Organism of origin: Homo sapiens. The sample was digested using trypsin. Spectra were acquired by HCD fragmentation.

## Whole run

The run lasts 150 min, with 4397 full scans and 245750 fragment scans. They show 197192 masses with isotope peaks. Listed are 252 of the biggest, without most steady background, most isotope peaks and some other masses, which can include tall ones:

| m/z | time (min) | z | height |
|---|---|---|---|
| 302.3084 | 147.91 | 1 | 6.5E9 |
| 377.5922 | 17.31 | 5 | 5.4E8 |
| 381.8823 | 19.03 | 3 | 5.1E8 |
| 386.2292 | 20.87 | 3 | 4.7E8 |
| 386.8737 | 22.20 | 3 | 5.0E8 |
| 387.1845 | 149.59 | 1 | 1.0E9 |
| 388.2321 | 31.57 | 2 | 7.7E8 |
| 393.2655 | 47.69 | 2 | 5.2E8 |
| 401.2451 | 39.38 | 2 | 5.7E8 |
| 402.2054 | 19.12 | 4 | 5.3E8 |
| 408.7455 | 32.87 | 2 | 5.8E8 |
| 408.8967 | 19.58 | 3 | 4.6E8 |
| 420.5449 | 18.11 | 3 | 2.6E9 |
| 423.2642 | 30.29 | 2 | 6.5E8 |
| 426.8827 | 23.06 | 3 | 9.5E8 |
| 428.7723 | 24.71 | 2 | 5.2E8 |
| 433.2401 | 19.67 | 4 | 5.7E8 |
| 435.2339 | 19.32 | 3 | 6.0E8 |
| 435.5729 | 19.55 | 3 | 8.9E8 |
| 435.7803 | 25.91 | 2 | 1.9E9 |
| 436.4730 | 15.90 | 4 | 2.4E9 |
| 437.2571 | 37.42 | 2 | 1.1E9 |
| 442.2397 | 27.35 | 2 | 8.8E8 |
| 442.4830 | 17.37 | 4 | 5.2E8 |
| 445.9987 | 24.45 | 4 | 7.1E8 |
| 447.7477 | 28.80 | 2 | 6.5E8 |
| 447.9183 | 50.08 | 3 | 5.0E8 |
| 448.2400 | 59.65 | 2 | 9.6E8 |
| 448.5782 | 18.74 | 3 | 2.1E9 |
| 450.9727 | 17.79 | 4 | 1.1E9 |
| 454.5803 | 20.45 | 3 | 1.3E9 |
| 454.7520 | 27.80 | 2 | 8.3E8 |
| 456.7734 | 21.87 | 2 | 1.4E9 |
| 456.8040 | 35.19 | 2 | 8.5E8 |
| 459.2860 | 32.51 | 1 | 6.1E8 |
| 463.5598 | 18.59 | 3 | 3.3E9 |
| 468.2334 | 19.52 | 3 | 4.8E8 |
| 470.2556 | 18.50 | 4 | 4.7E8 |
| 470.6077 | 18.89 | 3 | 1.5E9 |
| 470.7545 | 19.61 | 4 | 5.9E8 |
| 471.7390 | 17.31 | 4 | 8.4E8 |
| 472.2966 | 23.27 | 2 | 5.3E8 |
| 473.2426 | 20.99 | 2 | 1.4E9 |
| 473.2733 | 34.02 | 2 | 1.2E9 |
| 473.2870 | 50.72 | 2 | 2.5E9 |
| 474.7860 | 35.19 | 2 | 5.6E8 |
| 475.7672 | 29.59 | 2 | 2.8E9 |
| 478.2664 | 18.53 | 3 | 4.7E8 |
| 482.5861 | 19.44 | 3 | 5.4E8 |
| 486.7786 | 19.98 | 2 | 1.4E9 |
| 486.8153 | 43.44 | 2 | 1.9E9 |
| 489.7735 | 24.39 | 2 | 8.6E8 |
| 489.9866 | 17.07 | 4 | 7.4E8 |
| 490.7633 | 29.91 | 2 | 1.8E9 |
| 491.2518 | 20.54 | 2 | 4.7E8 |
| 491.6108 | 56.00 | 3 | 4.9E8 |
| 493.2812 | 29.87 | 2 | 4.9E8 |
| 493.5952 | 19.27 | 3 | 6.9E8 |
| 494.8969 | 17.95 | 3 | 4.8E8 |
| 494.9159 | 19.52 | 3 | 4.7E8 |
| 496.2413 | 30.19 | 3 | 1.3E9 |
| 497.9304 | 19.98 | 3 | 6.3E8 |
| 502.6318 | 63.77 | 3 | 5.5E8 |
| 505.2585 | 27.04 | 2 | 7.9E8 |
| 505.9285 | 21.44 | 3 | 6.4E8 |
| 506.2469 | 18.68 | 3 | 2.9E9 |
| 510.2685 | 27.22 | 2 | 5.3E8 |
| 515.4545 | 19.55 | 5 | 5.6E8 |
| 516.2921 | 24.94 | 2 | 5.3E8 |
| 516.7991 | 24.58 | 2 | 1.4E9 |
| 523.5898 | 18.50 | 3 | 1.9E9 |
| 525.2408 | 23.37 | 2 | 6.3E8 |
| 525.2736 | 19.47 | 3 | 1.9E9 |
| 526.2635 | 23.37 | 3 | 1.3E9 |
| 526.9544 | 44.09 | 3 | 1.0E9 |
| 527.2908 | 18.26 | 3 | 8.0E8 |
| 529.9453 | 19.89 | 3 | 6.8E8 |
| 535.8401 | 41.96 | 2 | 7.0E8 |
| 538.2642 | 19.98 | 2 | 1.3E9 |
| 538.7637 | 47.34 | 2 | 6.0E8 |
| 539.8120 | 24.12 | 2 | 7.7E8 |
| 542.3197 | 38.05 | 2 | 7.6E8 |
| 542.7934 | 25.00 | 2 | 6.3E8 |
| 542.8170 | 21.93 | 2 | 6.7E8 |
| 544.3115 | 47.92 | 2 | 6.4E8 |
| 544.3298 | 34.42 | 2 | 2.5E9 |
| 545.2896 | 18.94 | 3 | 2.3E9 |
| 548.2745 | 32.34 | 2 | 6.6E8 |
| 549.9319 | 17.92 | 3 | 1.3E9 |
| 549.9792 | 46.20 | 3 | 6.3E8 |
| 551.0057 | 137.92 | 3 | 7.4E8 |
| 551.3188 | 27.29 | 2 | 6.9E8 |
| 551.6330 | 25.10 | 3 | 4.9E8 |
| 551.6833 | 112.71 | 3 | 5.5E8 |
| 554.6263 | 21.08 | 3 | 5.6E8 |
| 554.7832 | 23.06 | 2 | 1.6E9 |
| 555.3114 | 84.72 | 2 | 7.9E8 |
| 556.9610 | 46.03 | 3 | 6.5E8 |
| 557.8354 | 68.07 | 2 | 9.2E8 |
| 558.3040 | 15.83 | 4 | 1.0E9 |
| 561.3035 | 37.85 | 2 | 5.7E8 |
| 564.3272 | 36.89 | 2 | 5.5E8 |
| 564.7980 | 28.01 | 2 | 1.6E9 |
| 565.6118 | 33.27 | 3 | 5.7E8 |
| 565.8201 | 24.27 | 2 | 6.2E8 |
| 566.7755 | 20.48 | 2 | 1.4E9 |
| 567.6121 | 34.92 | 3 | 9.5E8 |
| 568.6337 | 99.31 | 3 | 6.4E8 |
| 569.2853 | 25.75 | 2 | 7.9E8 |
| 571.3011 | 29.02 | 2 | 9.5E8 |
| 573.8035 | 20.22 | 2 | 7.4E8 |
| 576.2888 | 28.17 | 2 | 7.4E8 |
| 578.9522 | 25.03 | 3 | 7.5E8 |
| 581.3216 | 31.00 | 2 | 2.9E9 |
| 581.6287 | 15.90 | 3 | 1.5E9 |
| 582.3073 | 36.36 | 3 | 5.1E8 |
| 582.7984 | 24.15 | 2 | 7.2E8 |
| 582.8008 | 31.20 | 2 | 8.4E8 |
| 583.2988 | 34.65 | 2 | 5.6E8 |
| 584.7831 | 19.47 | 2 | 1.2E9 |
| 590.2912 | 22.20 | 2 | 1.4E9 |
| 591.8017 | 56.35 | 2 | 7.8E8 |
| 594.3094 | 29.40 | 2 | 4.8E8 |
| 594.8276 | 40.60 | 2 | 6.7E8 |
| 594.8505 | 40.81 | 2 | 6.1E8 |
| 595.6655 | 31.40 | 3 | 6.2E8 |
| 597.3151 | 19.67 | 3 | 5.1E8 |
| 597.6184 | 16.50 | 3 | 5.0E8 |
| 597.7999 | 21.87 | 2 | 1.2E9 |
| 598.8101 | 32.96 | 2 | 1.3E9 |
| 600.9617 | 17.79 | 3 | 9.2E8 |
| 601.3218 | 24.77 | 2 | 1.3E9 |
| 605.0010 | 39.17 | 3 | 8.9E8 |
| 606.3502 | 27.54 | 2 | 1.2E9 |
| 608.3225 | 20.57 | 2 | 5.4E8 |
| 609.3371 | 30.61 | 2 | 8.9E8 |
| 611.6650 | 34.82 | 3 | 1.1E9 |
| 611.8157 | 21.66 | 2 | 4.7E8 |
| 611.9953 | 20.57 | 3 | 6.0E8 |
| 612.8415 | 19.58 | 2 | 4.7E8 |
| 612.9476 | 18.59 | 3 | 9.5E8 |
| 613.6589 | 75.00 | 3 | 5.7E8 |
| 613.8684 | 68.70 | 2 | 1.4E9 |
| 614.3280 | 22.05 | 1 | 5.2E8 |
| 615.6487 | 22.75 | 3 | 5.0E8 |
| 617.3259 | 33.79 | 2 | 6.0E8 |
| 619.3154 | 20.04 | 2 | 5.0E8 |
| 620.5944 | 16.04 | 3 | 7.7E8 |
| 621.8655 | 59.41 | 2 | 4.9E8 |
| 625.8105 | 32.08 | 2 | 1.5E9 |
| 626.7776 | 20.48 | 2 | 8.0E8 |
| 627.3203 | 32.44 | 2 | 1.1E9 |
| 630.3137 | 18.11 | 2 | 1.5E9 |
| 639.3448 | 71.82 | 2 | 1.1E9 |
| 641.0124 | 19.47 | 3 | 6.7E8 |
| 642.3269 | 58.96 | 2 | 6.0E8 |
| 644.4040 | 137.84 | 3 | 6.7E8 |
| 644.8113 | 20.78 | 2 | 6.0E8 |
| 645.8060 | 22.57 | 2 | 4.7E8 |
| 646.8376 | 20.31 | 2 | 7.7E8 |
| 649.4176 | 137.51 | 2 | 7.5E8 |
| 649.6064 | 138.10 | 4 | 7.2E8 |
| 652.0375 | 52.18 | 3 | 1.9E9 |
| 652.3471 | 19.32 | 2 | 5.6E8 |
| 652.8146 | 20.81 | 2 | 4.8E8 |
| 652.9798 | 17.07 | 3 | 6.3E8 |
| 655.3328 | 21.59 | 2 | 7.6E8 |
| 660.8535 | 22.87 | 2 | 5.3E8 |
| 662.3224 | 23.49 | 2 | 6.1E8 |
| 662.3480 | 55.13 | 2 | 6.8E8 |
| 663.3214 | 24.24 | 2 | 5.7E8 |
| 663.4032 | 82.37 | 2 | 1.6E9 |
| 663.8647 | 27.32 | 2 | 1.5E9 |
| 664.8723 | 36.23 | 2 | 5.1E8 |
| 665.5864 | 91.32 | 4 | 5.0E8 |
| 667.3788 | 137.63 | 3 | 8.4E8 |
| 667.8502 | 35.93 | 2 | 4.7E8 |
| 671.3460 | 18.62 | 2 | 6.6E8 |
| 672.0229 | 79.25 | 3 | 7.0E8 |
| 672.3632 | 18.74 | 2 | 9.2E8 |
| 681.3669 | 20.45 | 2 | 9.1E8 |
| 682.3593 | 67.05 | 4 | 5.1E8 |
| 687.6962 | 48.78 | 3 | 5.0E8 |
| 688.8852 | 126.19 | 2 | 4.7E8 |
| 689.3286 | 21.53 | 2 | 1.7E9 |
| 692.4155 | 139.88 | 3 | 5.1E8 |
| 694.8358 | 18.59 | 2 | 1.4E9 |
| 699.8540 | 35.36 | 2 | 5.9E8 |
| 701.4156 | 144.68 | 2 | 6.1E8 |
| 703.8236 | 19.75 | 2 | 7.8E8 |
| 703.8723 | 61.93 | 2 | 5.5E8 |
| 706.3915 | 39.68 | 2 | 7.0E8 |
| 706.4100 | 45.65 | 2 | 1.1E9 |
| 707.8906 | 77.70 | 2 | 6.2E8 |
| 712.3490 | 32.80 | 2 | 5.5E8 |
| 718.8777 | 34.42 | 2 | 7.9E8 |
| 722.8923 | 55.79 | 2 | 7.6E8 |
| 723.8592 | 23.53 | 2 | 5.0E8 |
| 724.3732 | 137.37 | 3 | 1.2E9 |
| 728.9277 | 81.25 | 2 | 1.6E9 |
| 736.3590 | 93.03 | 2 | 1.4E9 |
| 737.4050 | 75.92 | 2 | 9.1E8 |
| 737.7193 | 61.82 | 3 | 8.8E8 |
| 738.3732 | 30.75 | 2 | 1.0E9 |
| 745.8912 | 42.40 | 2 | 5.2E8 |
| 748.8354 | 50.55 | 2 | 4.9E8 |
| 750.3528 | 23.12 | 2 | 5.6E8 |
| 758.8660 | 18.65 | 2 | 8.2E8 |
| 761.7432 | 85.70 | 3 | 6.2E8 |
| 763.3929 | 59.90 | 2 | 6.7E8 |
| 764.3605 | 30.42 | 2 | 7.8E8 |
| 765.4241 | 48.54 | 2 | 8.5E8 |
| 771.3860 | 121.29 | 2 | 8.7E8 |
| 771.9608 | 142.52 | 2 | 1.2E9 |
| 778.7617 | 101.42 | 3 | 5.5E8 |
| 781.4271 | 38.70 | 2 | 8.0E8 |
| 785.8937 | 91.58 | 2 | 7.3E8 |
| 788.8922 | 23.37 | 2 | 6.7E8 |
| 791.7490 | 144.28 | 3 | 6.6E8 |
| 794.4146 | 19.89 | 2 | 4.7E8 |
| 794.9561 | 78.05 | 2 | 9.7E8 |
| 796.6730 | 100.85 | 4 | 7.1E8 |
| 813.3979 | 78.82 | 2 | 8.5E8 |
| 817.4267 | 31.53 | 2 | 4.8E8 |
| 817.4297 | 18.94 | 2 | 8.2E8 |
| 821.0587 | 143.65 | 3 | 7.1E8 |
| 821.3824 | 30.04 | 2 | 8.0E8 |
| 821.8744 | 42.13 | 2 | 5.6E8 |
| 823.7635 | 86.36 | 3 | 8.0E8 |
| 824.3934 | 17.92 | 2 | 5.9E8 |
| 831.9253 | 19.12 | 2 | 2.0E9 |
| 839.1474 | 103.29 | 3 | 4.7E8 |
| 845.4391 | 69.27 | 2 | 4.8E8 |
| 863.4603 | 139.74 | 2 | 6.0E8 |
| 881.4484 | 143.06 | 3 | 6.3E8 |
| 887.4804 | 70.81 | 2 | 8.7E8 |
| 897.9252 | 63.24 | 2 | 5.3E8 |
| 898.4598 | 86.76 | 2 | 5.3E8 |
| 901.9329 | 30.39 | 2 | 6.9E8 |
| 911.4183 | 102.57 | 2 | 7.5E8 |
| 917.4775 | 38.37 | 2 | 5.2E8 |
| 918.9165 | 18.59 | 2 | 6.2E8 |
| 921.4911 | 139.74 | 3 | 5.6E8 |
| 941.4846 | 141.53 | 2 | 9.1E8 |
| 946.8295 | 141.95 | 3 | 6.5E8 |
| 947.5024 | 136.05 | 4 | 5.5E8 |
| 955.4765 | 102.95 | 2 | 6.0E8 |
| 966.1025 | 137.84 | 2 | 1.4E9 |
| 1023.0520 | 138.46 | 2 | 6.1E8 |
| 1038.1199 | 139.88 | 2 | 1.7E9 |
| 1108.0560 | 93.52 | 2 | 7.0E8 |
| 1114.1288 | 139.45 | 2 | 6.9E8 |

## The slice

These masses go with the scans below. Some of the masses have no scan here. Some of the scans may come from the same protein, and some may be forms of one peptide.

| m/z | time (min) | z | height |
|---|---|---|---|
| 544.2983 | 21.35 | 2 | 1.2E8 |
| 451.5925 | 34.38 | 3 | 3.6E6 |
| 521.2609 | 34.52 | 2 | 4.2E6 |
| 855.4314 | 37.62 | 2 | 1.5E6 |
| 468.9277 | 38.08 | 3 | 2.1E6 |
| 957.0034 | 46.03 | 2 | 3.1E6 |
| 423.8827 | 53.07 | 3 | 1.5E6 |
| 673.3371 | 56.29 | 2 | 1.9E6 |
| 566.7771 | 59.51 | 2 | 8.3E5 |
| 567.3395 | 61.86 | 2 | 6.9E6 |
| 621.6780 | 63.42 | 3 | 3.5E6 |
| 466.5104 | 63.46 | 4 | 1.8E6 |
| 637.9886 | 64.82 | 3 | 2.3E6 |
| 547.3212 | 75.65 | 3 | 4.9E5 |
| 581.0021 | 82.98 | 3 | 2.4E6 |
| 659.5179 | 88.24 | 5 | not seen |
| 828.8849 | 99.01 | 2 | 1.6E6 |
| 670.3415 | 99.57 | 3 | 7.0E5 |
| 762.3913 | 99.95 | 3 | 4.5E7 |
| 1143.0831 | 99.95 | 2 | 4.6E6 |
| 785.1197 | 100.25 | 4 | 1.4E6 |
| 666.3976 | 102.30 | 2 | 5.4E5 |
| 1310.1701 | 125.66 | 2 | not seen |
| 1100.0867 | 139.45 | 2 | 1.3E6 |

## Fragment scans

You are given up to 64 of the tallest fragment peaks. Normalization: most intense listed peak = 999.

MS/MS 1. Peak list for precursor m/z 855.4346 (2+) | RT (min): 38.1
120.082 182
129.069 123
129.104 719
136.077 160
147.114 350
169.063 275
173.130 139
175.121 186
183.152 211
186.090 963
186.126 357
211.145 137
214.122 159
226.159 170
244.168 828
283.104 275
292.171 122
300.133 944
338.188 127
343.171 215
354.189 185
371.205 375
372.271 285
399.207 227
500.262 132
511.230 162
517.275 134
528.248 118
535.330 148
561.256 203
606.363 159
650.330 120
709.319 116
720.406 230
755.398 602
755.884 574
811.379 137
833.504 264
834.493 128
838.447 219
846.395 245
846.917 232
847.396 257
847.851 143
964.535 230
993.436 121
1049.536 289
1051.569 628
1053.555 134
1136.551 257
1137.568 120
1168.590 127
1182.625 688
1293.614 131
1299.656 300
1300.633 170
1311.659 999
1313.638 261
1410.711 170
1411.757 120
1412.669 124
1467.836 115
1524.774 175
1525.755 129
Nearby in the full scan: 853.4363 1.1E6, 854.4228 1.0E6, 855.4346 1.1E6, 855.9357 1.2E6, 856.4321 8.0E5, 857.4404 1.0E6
Match: GQNVEMSMLNAYKPK (99%)
From: Inactive tyrosine-protein kinase transmembrane receptor ROR1 (ROR1, Q01973)
Annotation:
129.10: y1-H2O
136.08: imm(Y)
147.11: y1
169.06: b2-NH3
186.09: b2
186.13: internal-NV-CO
214.12: internal-NV
226.16: y2-H2O
244.17: y2
283.10: b3-NH3
292.17: internal-YK
300.13: b3
371.21: a4
372.27: y3
399.21: b4
528.25: b5
535.33: y4
606.36: y5
720.41: y6
833.50: y7
846.92: prec-NH3²⁺
964.54: y8
1051.57: y9
1182.63: y10
1311.66: y11
1410.71: y12
1524.77: y13

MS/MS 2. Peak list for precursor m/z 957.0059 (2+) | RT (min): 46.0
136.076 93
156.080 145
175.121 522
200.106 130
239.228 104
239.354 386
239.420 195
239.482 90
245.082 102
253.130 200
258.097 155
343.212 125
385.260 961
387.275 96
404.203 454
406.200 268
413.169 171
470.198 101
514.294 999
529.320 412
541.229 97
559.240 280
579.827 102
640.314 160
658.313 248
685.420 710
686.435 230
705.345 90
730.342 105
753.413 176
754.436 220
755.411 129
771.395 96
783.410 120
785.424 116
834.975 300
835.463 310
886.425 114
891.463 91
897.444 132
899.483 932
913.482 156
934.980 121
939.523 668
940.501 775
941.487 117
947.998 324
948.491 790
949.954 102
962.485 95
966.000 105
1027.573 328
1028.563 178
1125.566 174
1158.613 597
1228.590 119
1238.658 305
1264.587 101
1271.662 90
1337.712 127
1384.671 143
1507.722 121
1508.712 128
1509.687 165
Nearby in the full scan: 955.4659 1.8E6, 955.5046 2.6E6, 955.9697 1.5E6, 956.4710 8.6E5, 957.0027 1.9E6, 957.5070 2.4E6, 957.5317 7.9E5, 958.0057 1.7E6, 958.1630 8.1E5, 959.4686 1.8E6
Match: DEATAAVIDLNDRPIGSR (99%)
From: RNA-binding protein 12 (RBM12, Q9NTZ6)
Annotation:
175.12: y1
245.08: b2
470.20: b5-H2O
514.29: y9²⁺
529.32: y5
541.23: b6-H2O
559.24: b6
658.31: b7
685.42: y6
771.40: b8
783.41: y7-NH3
834.98: y16²⁺
886.43: b9
899.48: y17²⁺
948.00: prec-H2O²⁺
948.49: prec-NH3²⁺
1027.57: y9
1125.57: y10-NH3
1228.59: b12
1238.66: y11-NH3
1337.71: y12-NH3
1384.67: b13

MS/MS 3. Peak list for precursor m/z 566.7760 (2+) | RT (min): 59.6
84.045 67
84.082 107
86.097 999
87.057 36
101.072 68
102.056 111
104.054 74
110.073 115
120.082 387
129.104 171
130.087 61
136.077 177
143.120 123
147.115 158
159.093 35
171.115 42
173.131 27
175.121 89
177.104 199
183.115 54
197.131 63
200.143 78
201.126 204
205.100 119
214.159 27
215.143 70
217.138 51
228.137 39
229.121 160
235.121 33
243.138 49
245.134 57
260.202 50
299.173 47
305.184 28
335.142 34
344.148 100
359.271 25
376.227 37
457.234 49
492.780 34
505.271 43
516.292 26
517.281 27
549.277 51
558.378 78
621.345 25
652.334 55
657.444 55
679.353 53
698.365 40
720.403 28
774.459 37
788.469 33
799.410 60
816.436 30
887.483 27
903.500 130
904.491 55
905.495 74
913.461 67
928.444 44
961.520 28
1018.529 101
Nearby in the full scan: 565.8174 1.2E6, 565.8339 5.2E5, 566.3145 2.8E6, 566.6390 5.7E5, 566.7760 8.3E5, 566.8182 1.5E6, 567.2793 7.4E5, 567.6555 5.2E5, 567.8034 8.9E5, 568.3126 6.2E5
Match: GFEFFEASAK (99%)
From: Ras-related protein Rab-3D (RAB3D, O95716) (or a close relative)
Annotation:
84.05: imm(E-H2O)
84.08: imm(K-NH3)
102.06: imm(E)
120.08: imm(F)
129.10: y1-H2O
130.09: y1-NH3
147.12: y1
177.10: a2
200.14: y2-H2O
201.13: y2-NH3
205.10: b2
305.18: y3
376.23: y4
505.27: y5
652.33: y6
799.41: y7
928.44: y8

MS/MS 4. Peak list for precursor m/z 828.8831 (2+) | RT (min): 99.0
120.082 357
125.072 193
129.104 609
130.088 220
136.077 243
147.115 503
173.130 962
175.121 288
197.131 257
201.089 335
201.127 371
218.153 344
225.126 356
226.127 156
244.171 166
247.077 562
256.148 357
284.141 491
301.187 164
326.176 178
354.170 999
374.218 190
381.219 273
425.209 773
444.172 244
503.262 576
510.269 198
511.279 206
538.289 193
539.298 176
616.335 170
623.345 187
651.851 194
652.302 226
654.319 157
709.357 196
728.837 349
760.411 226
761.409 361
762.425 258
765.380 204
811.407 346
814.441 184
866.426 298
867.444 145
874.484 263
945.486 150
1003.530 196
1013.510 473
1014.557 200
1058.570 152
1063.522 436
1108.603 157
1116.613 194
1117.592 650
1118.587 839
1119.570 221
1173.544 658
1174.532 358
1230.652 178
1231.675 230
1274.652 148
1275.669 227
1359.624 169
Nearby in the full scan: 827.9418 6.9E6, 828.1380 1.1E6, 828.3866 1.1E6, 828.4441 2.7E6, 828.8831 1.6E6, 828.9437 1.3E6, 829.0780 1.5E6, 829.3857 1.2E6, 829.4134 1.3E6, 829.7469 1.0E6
Match: EAPWC(+57.02)FTLDENFK (99%)
From: Inactive tyrosine-protein kinase transmembrane receptor ROR1 (ROR1, Q01973)
Annotation:
120.08: imm(F)
129.10: y1-H2O
130.09: y1-NH3
147.12: y1
201.09: b2
425.21: y7-NH3²⁺
444.17: internal-PWC(+57.02)
652.30: y5
728.84: y11²⁺
765.38: y6
866.43: y7
1013.51: y8
1173.54: y9
1359.62: y10

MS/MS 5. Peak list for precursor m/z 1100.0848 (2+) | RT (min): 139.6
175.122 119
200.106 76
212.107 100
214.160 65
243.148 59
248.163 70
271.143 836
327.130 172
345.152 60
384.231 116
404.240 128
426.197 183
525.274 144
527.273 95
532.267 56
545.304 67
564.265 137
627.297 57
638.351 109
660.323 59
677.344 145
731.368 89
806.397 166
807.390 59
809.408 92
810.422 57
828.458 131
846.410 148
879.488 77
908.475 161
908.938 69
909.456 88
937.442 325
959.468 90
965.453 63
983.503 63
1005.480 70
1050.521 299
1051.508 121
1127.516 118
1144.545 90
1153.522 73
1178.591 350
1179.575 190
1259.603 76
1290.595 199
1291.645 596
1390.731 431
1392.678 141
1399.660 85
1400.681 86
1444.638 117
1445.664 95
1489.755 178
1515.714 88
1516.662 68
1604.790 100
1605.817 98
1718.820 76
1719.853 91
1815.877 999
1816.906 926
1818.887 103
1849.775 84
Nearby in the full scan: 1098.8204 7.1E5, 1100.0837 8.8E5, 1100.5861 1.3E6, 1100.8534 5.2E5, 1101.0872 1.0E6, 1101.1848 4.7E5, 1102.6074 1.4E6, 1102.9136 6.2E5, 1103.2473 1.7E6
Match: AAQLPNDVVLQIMELC(+57.02)GATR (99%)
From: RalBP1-associated Eps domain-containing protein 1 (REPS1, Q96D71)
Annotation:
175.12: y1
200.11: internal-AQ
212.11: internal-PN
243.15: a3
271.14: b3
327.13: internal-PND
384.23: b4
525.27: internal-PNDVV
564.27: y5
660.32: y6-NH3
677.34: y6
806.40: y7
809.41: b8
908.48: b9
937.44: y8
1050.52: y9
1178.59: y10
1291.65: y11
1390.73: y12
1604.79: y14
1815.88: y16

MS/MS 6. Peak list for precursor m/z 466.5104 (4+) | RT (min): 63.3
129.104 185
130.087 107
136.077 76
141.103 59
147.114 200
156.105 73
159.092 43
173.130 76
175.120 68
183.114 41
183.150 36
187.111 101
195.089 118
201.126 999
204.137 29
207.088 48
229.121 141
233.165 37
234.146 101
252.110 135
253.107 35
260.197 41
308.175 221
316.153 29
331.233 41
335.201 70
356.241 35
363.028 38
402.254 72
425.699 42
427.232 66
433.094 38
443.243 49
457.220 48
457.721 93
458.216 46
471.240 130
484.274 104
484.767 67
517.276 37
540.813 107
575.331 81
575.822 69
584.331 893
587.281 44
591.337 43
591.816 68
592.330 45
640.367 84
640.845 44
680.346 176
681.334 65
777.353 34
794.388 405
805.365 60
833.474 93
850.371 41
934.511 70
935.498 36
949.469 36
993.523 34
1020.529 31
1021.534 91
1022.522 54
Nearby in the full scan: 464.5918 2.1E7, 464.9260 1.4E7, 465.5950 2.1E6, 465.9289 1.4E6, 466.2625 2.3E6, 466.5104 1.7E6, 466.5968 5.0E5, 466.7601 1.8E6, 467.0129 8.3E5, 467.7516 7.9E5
Match: GHLYLPGMDHAQLVAIK (99%)
From: Inactive tyrosine-protein kinase transmembrane receptor ROR1 (ROR1, Q01973)
Annotation:
129.10: y1-H2O
130.09: y1-NH3
136.08: imm(Y)
147.11: y1
195.09: b2
260.20: y2
308.18: b3
331.23: y3
427.23: y12³⁺
443.24: a4
471.24: b4
591.82: y11²⁺

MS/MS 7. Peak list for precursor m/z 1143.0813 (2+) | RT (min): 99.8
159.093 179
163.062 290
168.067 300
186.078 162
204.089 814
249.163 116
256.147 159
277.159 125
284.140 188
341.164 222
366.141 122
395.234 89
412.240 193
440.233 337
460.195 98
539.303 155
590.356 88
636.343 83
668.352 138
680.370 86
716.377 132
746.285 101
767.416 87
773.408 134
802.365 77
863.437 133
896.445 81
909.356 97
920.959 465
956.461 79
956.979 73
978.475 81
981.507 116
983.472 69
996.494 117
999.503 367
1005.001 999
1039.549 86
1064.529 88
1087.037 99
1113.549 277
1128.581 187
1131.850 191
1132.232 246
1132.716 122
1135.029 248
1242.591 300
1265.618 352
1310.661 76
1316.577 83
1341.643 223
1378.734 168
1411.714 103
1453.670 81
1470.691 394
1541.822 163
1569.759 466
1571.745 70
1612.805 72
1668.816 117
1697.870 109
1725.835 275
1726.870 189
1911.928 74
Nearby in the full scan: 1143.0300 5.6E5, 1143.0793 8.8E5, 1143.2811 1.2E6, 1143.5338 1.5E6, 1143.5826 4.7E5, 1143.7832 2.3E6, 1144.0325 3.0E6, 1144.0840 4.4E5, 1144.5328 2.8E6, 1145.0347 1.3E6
Match: LYPWGVVEVENPEHNDFLK (99%)
From: Septin-2 (SEPTIN2, Q15019)
Annotation:
159.09: imm(W)
249.16: a2
277.16: b2
341.16: internal-PWG
440.23: internal-PWGV
539.30: internal-PWGVV
636.34: y5
716.38: b6
773.41: y6
863.44: y15²⁺
956.46: y16²⁺
996.49: y17-NH3²⁺
999.50: y8
1005.00: y17²⁺
1113.55: y9
1242.59: y10
1341.64: y11
1453.67: y12-NH3
1470.69: y12
1569.76: y13
1668.82: y14
1725.84: y15
1911.93: y16
Looks chimeric with: ESDDPMAYIHFTAEGEVTFK (2+), giving y3 395.23, y6 680.37, y11 1265.62, y14 1612.81

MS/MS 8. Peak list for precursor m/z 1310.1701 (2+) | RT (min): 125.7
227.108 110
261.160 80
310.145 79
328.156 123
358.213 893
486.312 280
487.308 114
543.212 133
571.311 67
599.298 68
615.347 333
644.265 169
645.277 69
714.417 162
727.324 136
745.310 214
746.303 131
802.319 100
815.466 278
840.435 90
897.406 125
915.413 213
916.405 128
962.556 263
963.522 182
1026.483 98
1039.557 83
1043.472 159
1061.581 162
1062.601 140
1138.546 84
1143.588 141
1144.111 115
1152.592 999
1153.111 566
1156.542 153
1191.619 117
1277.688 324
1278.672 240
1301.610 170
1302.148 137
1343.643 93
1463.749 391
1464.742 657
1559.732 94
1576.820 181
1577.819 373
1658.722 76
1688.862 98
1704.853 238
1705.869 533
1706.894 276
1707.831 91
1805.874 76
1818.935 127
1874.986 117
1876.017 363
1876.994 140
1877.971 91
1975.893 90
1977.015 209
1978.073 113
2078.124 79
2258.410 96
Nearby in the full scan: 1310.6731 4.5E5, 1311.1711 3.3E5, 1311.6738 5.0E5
Match: GGSDPETTGIQIWSEVFTVEKPGGK (99%)
From: Atlastin-3 (ATL3, Q6DD88)
Annotation:
261.16: y3
358.21: y4
486.31: y5
543.21: b6
615.35: y6
644.27: b7
714.42: y7
745.31: b8
802.32: b9
815.47: y8
897.41: b10-H2O
915.41: b10
1043.47: b11
1061.58: y10
1138.55: b12-H2O
1143.59: y21-NH3²⁺
1156.54: b12
1277.69: y12
1463.75: y13
1464.74: y13 isotope
1576.82: y14
1874.99: y17

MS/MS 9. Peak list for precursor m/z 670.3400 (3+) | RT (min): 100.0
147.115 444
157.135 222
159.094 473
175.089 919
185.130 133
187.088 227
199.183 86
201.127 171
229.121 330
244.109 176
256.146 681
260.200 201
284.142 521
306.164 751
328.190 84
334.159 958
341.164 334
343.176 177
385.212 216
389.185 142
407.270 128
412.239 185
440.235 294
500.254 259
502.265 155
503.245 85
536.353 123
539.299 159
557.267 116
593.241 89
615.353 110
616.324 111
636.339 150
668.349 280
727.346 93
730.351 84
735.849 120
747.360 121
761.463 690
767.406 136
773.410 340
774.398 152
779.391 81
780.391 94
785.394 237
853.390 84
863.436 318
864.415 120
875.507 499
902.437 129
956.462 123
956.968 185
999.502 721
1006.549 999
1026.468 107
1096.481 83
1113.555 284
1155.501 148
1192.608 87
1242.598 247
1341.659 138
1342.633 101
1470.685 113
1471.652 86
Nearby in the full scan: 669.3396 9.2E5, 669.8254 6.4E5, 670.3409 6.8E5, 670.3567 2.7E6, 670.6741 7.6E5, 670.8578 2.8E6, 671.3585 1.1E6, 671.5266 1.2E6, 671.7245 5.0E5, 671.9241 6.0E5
Compared with scan 7, this peptide measures about 276.15 Da lighter. Shared peaks include that scan's y6, y8, y9, y10, y11, y12, y15²⁺ and y16²⁺. Moved by the same mass: that scan's b6 to 440.24 (b4 here).
Match: PWGVVEVENPEHNDFLK (99%)
From: Septin-2 (SEPTIN2, Q15019)
Annotation:
147.12: y1
159.09: imm(W)
256.15: a2
260.20: y2
284.14: b2
328.19: internal-VVE
341.16: b3
385.21: internal-GVVE
407.27: y3
412.24: a4
440.24: b4
500.25: y8²⁺
539.30: b5
557.27: y9²⁺
593.24: internal-PEHND
636.34: y5
668.35: b6
727.35: y12-NH3²⁺
735.85: y12²⁺
767.41: b7
773.41: y6
785.39: y13²⁺
863.44: y15²⁺
902.44: y7
956.46: y16²⁺
956.97: y16²⁺ isotope
999.50: y8
1113.56: y9
1242.60: y10
1341.66: y11
1470.69: y12

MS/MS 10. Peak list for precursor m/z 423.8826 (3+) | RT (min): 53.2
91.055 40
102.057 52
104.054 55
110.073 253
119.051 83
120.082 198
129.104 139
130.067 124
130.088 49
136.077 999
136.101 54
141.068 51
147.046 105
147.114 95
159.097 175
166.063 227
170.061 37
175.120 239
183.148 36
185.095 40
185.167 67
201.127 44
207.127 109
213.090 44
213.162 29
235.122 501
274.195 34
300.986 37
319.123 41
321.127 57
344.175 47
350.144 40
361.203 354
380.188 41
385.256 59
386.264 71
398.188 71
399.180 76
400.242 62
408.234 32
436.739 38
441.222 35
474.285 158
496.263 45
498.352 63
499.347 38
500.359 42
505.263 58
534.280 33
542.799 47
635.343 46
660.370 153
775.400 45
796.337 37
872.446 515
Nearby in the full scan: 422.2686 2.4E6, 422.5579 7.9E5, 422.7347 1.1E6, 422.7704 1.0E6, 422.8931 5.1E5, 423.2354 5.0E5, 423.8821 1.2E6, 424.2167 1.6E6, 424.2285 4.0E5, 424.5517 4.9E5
Match: YPHPDWIWR (99%)
From: Neuroplastin (NPTN, Q9Y639)
Annotation:
110.07: imm(H)
136.08: imm(Y)
175.12: y1
185.10: internal-PD-CO
207.13: internal-PH-CO
213.09: internal-PD
235.12: internal-PH
344.18: y2-NH3
361.20: y2
398.19: b3
474.29: y3
496.26: y7-H2O²⁺
505.26: y7²⁺
660.37: y4
775.40: y5
796.34: b6
872.45: y6

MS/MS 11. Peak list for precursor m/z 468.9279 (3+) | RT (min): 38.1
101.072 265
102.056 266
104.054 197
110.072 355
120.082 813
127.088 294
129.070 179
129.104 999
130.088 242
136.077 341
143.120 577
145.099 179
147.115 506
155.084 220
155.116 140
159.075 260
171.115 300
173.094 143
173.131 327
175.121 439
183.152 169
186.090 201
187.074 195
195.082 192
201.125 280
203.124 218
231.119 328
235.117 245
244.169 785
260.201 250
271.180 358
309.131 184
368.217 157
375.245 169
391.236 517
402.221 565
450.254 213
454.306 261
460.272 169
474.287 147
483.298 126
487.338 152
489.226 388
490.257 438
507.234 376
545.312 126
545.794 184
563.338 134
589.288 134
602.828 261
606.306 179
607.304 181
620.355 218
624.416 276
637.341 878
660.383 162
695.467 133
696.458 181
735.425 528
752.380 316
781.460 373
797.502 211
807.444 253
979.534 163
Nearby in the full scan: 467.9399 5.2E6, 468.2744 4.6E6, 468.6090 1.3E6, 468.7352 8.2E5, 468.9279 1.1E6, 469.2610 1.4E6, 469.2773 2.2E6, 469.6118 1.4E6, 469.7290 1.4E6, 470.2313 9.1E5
Match: unassigned

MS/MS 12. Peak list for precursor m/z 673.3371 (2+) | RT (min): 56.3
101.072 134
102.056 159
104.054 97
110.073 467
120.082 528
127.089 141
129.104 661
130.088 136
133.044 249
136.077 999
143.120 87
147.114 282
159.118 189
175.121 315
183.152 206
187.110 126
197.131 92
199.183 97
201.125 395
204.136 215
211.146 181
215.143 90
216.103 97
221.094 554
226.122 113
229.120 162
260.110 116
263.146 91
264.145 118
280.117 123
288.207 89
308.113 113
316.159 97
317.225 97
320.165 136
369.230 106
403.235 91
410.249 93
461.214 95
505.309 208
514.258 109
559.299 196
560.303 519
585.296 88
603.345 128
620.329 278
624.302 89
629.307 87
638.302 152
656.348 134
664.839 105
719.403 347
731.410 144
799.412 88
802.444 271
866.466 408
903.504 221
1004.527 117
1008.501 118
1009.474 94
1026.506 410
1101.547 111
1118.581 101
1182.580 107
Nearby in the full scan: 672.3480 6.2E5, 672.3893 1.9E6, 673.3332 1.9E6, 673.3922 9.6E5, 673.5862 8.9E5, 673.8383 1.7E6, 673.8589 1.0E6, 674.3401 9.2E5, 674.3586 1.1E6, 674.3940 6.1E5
Match: YGVC(+57.02)FVDTSLGK (99%)
From: DNA mismatch repair protein Msh6 (MSH6, P52701)
Annotation:
120.08: imm(F)
129.10: y1-H2O
130.09: y1-NH3
133.04: imm(C(cam))
136.08: imm(Y)
147.11: y1
187.11: y2-NH3
204.14: y2
221.09: b2
317.23: y3
320.17: b3
505.31: y5
620.33: y6
719.40: y7
866.47: y8
1008.50: y9-H2O
1009.47: y9-NH3
1026.51: y9
1182.58: y11

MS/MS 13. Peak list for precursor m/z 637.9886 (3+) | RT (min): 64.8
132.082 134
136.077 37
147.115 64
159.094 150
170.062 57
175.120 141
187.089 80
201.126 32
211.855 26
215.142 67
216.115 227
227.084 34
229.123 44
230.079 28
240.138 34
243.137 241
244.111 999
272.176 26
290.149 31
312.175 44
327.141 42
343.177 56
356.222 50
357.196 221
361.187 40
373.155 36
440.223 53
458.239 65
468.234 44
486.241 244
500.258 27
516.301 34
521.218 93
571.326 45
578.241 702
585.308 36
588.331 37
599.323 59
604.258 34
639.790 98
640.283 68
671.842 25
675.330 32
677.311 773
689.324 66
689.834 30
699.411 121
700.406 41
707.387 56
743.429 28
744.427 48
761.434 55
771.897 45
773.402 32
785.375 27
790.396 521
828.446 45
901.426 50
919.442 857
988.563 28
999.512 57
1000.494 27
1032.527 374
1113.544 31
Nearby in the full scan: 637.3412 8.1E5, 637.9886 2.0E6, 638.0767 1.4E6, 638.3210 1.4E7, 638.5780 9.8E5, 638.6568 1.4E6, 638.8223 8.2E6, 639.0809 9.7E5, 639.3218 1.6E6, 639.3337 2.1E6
Relative to scan 9, the neutral mass is about 97.05 Da lighter. The peaks in common include scan 9's y1, y6, y8²⁺ and y9. Moved by the same mass: scan 9's b3 to 244.11 (b2 here), b4 to 343.18 (b3 here).
Match: WGVVEVENPEHNDFLK (75%); none of these (25%)
From: Septin-2 (SEPTIN2, Q15019), if the peptide is right
Annotation:
147.12: y1
159.09: imm(W)
216.12: a2
244.11: b2
343.18: b3
500.26: y8²⁺
773.40: y6
1113.54: y9

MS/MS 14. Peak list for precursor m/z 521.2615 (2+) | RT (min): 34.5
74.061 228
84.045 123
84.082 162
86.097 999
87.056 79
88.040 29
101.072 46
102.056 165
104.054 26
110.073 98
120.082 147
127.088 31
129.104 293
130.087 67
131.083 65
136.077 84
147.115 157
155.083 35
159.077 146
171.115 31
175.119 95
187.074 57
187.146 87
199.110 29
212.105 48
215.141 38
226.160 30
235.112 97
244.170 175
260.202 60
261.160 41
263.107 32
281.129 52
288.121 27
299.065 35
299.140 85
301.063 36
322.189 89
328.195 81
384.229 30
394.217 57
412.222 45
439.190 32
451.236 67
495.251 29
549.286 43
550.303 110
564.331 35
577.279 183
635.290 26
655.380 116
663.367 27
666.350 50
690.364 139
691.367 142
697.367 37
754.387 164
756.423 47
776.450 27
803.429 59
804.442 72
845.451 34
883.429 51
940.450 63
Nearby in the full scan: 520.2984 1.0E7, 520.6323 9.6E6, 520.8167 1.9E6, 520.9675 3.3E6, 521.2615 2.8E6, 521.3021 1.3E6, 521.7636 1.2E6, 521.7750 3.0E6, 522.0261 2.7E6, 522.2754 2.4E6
Match: TGEGFVEFR (99%)
From: RNA-binding protein 12 (RBM12, Q9NTZ6)
Annotation:
74.06: a1
84.05: imm(E-H2O)
102.06: imm(E)
120.08: imm(F)
131.08: a2
159.08: b2
175.12: y1
288.12: b3
322.19: y2
451.24: y3
550.30: y4
697.37: y5
754.39: y6
883.43: y7
940.45: y8

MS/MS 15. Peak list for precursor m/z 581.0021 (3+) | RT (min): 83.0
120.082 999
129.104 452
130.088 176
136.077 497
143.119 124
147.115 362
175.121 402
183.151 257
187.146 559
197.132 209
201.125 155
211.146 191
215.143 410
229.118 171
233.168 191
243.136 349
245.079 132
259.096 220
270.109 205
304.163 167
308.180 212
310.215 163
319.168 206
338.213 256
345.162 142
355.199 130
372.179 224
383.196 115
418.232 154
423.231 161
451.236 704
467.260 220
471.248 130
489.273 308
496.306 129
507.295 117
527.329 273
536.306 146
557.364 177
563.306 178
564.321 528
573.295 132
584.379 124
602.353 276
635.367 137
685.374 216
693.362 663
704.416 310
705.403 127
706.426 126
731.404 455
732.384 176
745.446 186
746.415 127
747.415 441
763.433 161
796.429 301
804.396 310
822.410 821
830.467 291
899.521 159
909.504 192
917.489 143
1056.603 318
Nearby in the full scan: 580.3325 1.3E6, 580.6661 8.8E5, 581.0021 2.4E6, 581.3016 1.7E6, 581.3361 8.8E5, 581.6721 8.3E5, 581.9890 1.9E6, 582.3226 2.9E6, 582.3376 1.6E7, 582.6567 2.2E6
Match: TLVAHYPPVQVLFEK (99%)
From: DNA mismatch repair protein Msh6 (MSH6, P52701)
Annotation:
120.08: imm(F)
129.10: y1-H2O
130.09: y1-NH3
136.08: imm(Y)
147.12: y1
187.15: a2
197.13: b2-H2O
215.14: b2
423.23: y3
489.27: internal-VLFE
536.31: y4
635.37: y5
685.37: b6
746.42: y6-NH3
763.43: y6
1056.60: y9

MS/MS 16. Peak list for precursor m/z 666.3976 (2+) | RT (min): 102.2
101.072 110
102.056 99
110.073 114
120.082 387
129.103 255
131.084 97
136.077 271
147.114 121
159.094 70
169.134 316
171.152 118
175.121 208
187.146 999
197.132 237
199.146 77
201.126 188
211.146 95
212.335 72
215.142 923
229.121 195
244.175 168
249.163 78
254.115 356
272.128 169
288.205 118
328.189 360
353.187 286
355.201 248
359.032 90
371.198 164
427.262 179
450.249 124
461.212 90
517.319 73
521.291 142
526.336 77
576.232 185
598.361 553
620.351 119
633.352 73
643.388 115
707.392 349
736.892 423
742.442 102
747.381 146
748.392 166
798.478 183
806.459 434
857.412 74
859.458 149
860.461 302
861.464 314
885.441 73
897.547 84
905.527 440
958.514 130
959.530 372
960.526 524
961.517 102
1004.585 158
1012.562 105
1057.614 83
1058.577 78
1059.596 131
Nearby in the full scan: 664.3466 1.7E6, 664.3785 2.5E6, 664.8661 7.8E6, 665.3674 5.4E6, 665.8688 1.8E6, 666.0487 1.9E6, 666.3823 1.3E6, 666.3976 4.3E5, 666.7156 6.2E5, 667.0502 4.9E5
Match: LDVVVVSVAGAFR (99%)
From: Atlastin-3 (ATL3, Q6DD88)
Annotation:
120.08: imm(F)
175.12: y1
201.13: a2
229.12: b2
328.19: b3
427.26: b4
450.25: y4
521.29: y5
526.34: b5
620.35: y6
707.39: y7
806.46: y8
905.53: y9
1004.59: y10

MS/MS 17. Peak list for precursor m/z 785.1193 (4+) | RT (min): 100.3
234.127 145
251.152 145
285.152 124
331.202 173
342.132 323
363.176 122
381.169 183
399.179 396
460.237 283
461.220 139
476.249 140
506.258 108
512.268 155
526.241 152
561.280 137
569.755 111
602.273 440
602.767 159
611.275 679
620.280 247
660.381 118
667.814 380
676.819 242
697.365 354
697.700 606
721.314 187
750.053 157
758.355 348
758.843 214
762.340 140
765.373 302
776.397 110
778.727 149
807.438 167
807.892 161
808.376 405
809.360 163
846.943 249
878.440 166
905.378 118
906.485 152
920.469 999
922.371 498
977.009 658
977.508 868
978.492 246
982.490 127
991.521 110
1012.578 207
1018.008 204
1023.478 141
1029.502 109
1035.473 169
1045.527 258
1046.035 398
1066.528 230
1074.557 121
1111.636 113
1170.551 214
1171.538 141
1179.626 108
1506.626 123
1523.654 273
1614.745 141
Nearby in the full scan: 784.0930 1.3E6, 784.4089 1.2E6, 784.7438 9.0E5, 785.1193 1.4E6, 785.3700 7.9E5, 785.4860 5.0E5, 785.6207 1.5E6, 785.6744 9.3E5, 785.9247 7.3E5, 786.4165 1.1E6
Match: RPDHPDFDASTLYVPEDFLNSC(+57.02)TPGMR (90%)
From: DNA mismatch repair protein Msh6 (MSH6, P52701)
Annotation:
342.13: internal-PED
363.18: y3
460.24: y4
506.26: b4
526.24: b9²⁺
561.28: y5
569.76: b10²⁺
611.28: b11-H2O²⁺
620.28: b11²⁺
667.81: b12-H2O²⁺
676.82: b12²⁺
721.31: y6
758.36: b13²⁺
762.34: y13²⁺
807.89: b14²⁺
905.38: y8-NH3
922.37: y8
1035.47: y9
1506.63: y13-NH3
1523.65: y13
1614.75: b14

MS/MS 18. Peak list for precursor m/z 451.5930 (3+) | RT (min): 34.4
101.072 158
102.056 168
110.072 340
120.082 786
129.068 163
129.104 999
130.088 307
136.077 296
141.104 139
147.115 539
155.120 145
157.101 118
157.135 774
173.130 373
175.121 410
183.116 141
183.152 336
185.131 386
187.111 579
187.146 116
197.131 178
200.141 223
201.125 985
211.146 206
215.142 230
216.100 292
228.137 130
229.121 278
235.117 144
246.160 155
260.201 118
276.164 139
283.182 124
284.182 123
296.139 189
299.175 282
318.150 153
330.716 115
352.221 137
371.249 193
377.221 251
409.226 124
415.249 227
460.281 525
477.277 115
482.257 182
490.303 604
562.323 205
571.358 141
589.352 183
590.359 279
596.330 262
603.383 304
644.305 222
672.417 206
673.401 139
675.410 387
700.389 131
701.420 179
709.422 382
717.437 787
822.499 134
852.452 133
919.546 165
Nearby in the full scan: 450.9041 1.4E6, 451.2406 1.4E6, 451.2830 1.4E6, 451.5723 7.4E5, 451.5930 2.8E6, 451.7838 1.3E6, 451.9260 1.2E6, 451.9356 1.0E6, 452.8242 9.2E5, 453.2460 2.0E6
Match: TNFAPIINHVAR (99%)
From: Copine-1 (CPNE1, Q99829)
Annotation:
110.07: imm(H)
120.08: imm(F)
175.12: y1
216.10: b2
246.16: y2
460.28: y8²⁺
596.33: y5
709.42: y6
822.50: y7
919.55: y8

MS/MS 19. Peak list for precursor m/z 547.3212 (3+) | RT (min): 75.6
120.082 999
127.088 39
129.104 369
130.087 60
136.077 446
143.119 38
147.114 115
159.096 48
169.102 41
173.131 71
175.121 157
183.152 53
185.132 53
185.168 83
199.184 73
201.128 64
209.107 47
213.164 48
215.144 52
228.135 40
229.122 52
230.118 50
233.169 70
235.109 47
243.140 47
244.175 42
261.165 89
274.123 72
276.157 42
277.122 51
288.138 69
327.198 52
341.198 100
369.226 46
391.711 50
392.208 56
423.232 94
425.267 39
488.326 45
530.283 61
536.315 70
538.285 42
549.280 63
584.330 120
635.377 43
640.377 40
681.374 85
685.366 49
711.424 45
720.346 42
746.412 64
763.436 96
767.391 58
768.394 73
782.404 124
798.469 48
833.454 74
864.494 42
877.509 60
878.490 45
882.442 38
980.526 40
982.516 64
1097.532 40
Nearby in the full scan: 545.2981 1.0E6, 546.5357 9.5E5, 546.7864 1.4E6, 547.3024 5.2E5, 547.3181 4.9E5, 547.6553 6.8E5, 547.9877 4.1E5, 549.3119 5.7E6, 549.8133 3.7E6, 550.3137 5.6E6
Against scan 15, this peptide measures about 101.04 Da lighter. Shared peaks include that scan's y1, y3, y4, y5 and y6. Moved by the same mass: that scan's b6 to 584.33 (b5 here).
Match: LVAHYPPVQVLFEK (99%)
From: DNA mismatch repair protein Msh6 (MSH6, P52701)
Annotation:
120.08: imm(F)
129.10: y1-H2O
130.09: y1-NH3
136.08: imm(Y)
147.11: y1
185.17: a2
209.11: internal-AH
213.16: b2
228.14: internal-VQ
233.17: internal-LF-CO
261.17: internal-LF
276.16: y2
277.12: internal-FE
341.20: b6²⁺
423.23: y3
536.32: y4
584.33: b5
635.38: y5
681.37: b6
746.41: y6-NH3
763.44: y6
877.51: b8

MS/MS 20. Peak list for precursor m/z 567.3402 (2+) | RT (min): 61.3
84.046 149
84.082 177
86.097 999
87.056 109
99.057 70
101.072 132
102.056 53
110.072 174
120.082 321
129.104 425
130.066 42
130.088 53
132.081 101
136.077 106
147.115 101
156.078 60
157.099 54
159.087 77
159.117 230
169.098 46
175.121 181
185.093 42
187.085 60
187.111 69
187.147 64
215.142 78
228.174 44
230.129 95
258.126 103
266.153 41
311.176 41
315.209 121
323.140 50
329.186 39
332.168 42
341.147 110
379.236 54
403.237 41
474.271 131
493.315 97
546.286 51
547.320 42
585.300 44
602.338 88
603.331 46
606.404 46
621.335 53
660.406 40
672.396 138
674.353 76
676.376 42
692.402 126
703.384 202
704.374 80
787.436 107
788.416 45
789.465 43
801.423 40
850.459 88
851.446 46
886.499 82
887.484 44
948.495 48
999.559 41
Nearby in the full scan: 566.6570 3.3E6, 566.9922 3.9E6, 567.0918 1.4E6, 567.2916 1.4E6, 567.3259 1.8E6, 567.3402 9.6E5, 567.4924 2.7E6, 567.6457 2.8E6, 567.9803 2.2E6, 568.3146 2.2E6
Match: ITNIPFSITK (60%); none of these (40%)
From: RNA-binding protein 12 (RBM12, Q9NTZ6), if the peptide is right
Annotation:
84.08: imm(K-NH3)
86.10: imm(L/I)
87.06: imm(N)
120.08: imm(F)
129.10: y1-H2O
130.09: y1-NH3
147.12: y1
187.15: a2
215.14: b2
311.18: b3-H2O
329.19: b3
403.24: y7²⁺
692.40: y6
886.50: b8

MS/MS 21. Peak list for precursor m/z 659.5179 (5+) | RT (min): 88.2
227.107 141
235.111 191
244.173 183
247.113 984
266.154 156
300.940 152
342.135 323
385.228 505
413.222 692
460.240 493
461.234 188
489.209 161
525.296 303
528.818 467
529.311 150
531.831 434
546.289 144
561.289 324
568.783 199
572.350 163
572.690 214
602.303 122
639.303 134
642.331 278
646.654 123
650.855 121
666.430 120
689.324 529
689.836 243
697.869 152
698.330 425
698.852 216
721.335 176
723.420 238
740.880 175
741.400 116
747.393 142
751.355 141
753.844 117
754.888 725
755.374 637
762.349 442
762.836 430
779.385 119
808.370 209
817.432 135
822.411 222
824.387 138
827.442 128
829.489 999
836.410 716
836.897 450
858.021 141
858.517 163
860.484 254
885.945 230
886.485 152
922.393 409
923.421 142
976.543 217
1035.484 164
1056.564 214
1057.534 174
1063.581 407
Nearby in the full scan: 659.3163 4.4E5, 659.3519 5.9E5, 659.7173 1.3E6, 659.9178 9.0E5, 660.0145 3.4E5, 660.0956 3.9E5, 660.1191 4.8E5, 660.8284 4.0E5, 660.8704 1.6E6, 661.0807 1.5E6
Relative to scan 17, this peptide measures about 156.11 Da heavier. Recurring here: that scan's y4, y5, y9 and y13²⁺. Shifted by that mass, divided by the ion's charge: scan 17's b11²⁺ to 698.33 (b12²⁺ here), b13²⁺ to 836.41 (b14²⁺ here), b14²⁺ to 885.95 (b15²⁺ here).
Match: RRPDHPDFDASTLYVPEDFLNSC(+57.02)TPGMR (90%)
From: DNA mismatch repair protein Msh6 (MSH6, P52701)
Annotation:
342.14: internal-PED
460.24: y4
525.30: b4
561.29: y5
689.32: b12-H2O²⁺
698.33: b12²⁺
741.40: b6-H2O
762.35: y13²⁺
836.41: b14²⁺
885.95: b15²⁺
922.39: y8
1035.48: y9

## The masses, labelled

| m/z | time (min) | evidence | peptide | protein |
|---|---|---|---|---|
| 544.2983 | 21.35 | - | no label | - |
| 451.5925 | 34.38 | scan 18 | TNFAPIINHVAR | CPNE1 |
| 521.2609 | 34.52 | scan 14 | TGEGFVEFR | RBM12 |
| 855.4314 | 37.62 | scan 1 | GQNVEMSMLNAYKPK | ROR1 |
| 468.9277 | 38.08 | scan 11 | no label | - |
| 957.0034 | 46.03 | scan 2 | DEATAAVIDLNDRPIGSR | RBM12 |
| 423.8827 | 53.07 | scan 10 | YPHPDWIWR | NPTN |
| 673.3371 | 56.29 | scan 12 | YGVC(+57.02)FVDTSLGK | MSH6 |
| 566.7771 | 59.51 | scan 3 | GFEFFEASAK | RAB3D (or a close relative) |
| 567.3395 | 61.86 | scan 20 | ITNIPFSITK (uncertain) | RBM12, if the peptide is right |
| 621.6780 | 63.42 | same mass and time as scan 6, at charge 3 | GHLYLPGMDHAQLVAIK | ROR1 |
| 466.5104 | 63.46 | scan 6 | GHLYLPGMDHAQLVAIK | ROR1 |
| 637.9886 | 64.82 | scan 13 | WGVVEVENPEHNDFLK (uncertain) | SEPTIN2, if the peptide is right |
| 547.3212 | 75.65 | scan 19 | LVAHYPPVQVLFEK | MSH6 |
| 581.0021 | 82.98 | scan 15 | TLVAHYPPVQVLFEK | MSH6 |
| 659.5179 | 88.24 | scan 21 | RRPDHPDFDASTLYVPEDFLNSC(+57.02)TPGMR | MSH6 |
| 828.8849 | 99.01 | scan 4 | EAPWC(+57.02)FTLDENFK | ROR1 |
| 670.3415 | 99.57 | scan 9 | PWGVVEVENPEHNDFLK | SEPTIN2 |
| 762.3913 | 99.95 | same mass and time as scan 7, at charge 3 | LYPWGVVEVENPEHNDFLK | SEPTIN2 |
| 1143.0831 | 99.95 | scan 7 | LYPWGVVEVENPEHNDFLK | SEPTIN2 |
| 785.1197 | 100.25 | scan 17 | RPDHPDFDASTLYVPEDFLNSC(+57.02)TPGMR | MSH6 |
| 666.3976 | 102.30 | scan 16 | LDVVVVSVAGAFR | ATL3 |
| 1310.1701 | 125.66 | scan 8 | GGSDPETTGIQIWSEVFTVEKPGGK | ATL3 |
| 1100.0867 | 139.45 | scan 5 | AAQLPNDVVLQIMELC(+57.02)GATR | REPS1 |

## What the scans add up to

- Scans 1, 4 and 6: 3 peptides of Inactive tyrosine-protein kinase transmembrane receptor ROR1 (ROR1, Q01973). These scans cover residues 370-382, 448-462 and 490-506 of its 937 residues.
- Scans 2 and 14: 2 peptides of RNA-binding protein 12 (RBM12, Q9NTZ6). These scans cover residues 471-479 and 908-925 of its 932 residues. Scan 20 may belong here too.
- Scans 7 and 9: 2 peptides of Septin-2 (SEPTIN2, Q15019). These scans cover residues 257-275 of its 361 residues. Scan 13 may belong here too.
- Scans 8 and 16: 2 peptides of Atlastin-3 (ATL3, Q6DD88). These scans cover residues 58-70 and 110-134 of its 541 residues.
- Scans 12, 15, 17, 19 and 21: 5 peptides of DNA mismatch repair protein Msh6 (MSH6, P52701). These scans cover residues 384-411, 556-567 and 584-598 of its 1360 residues.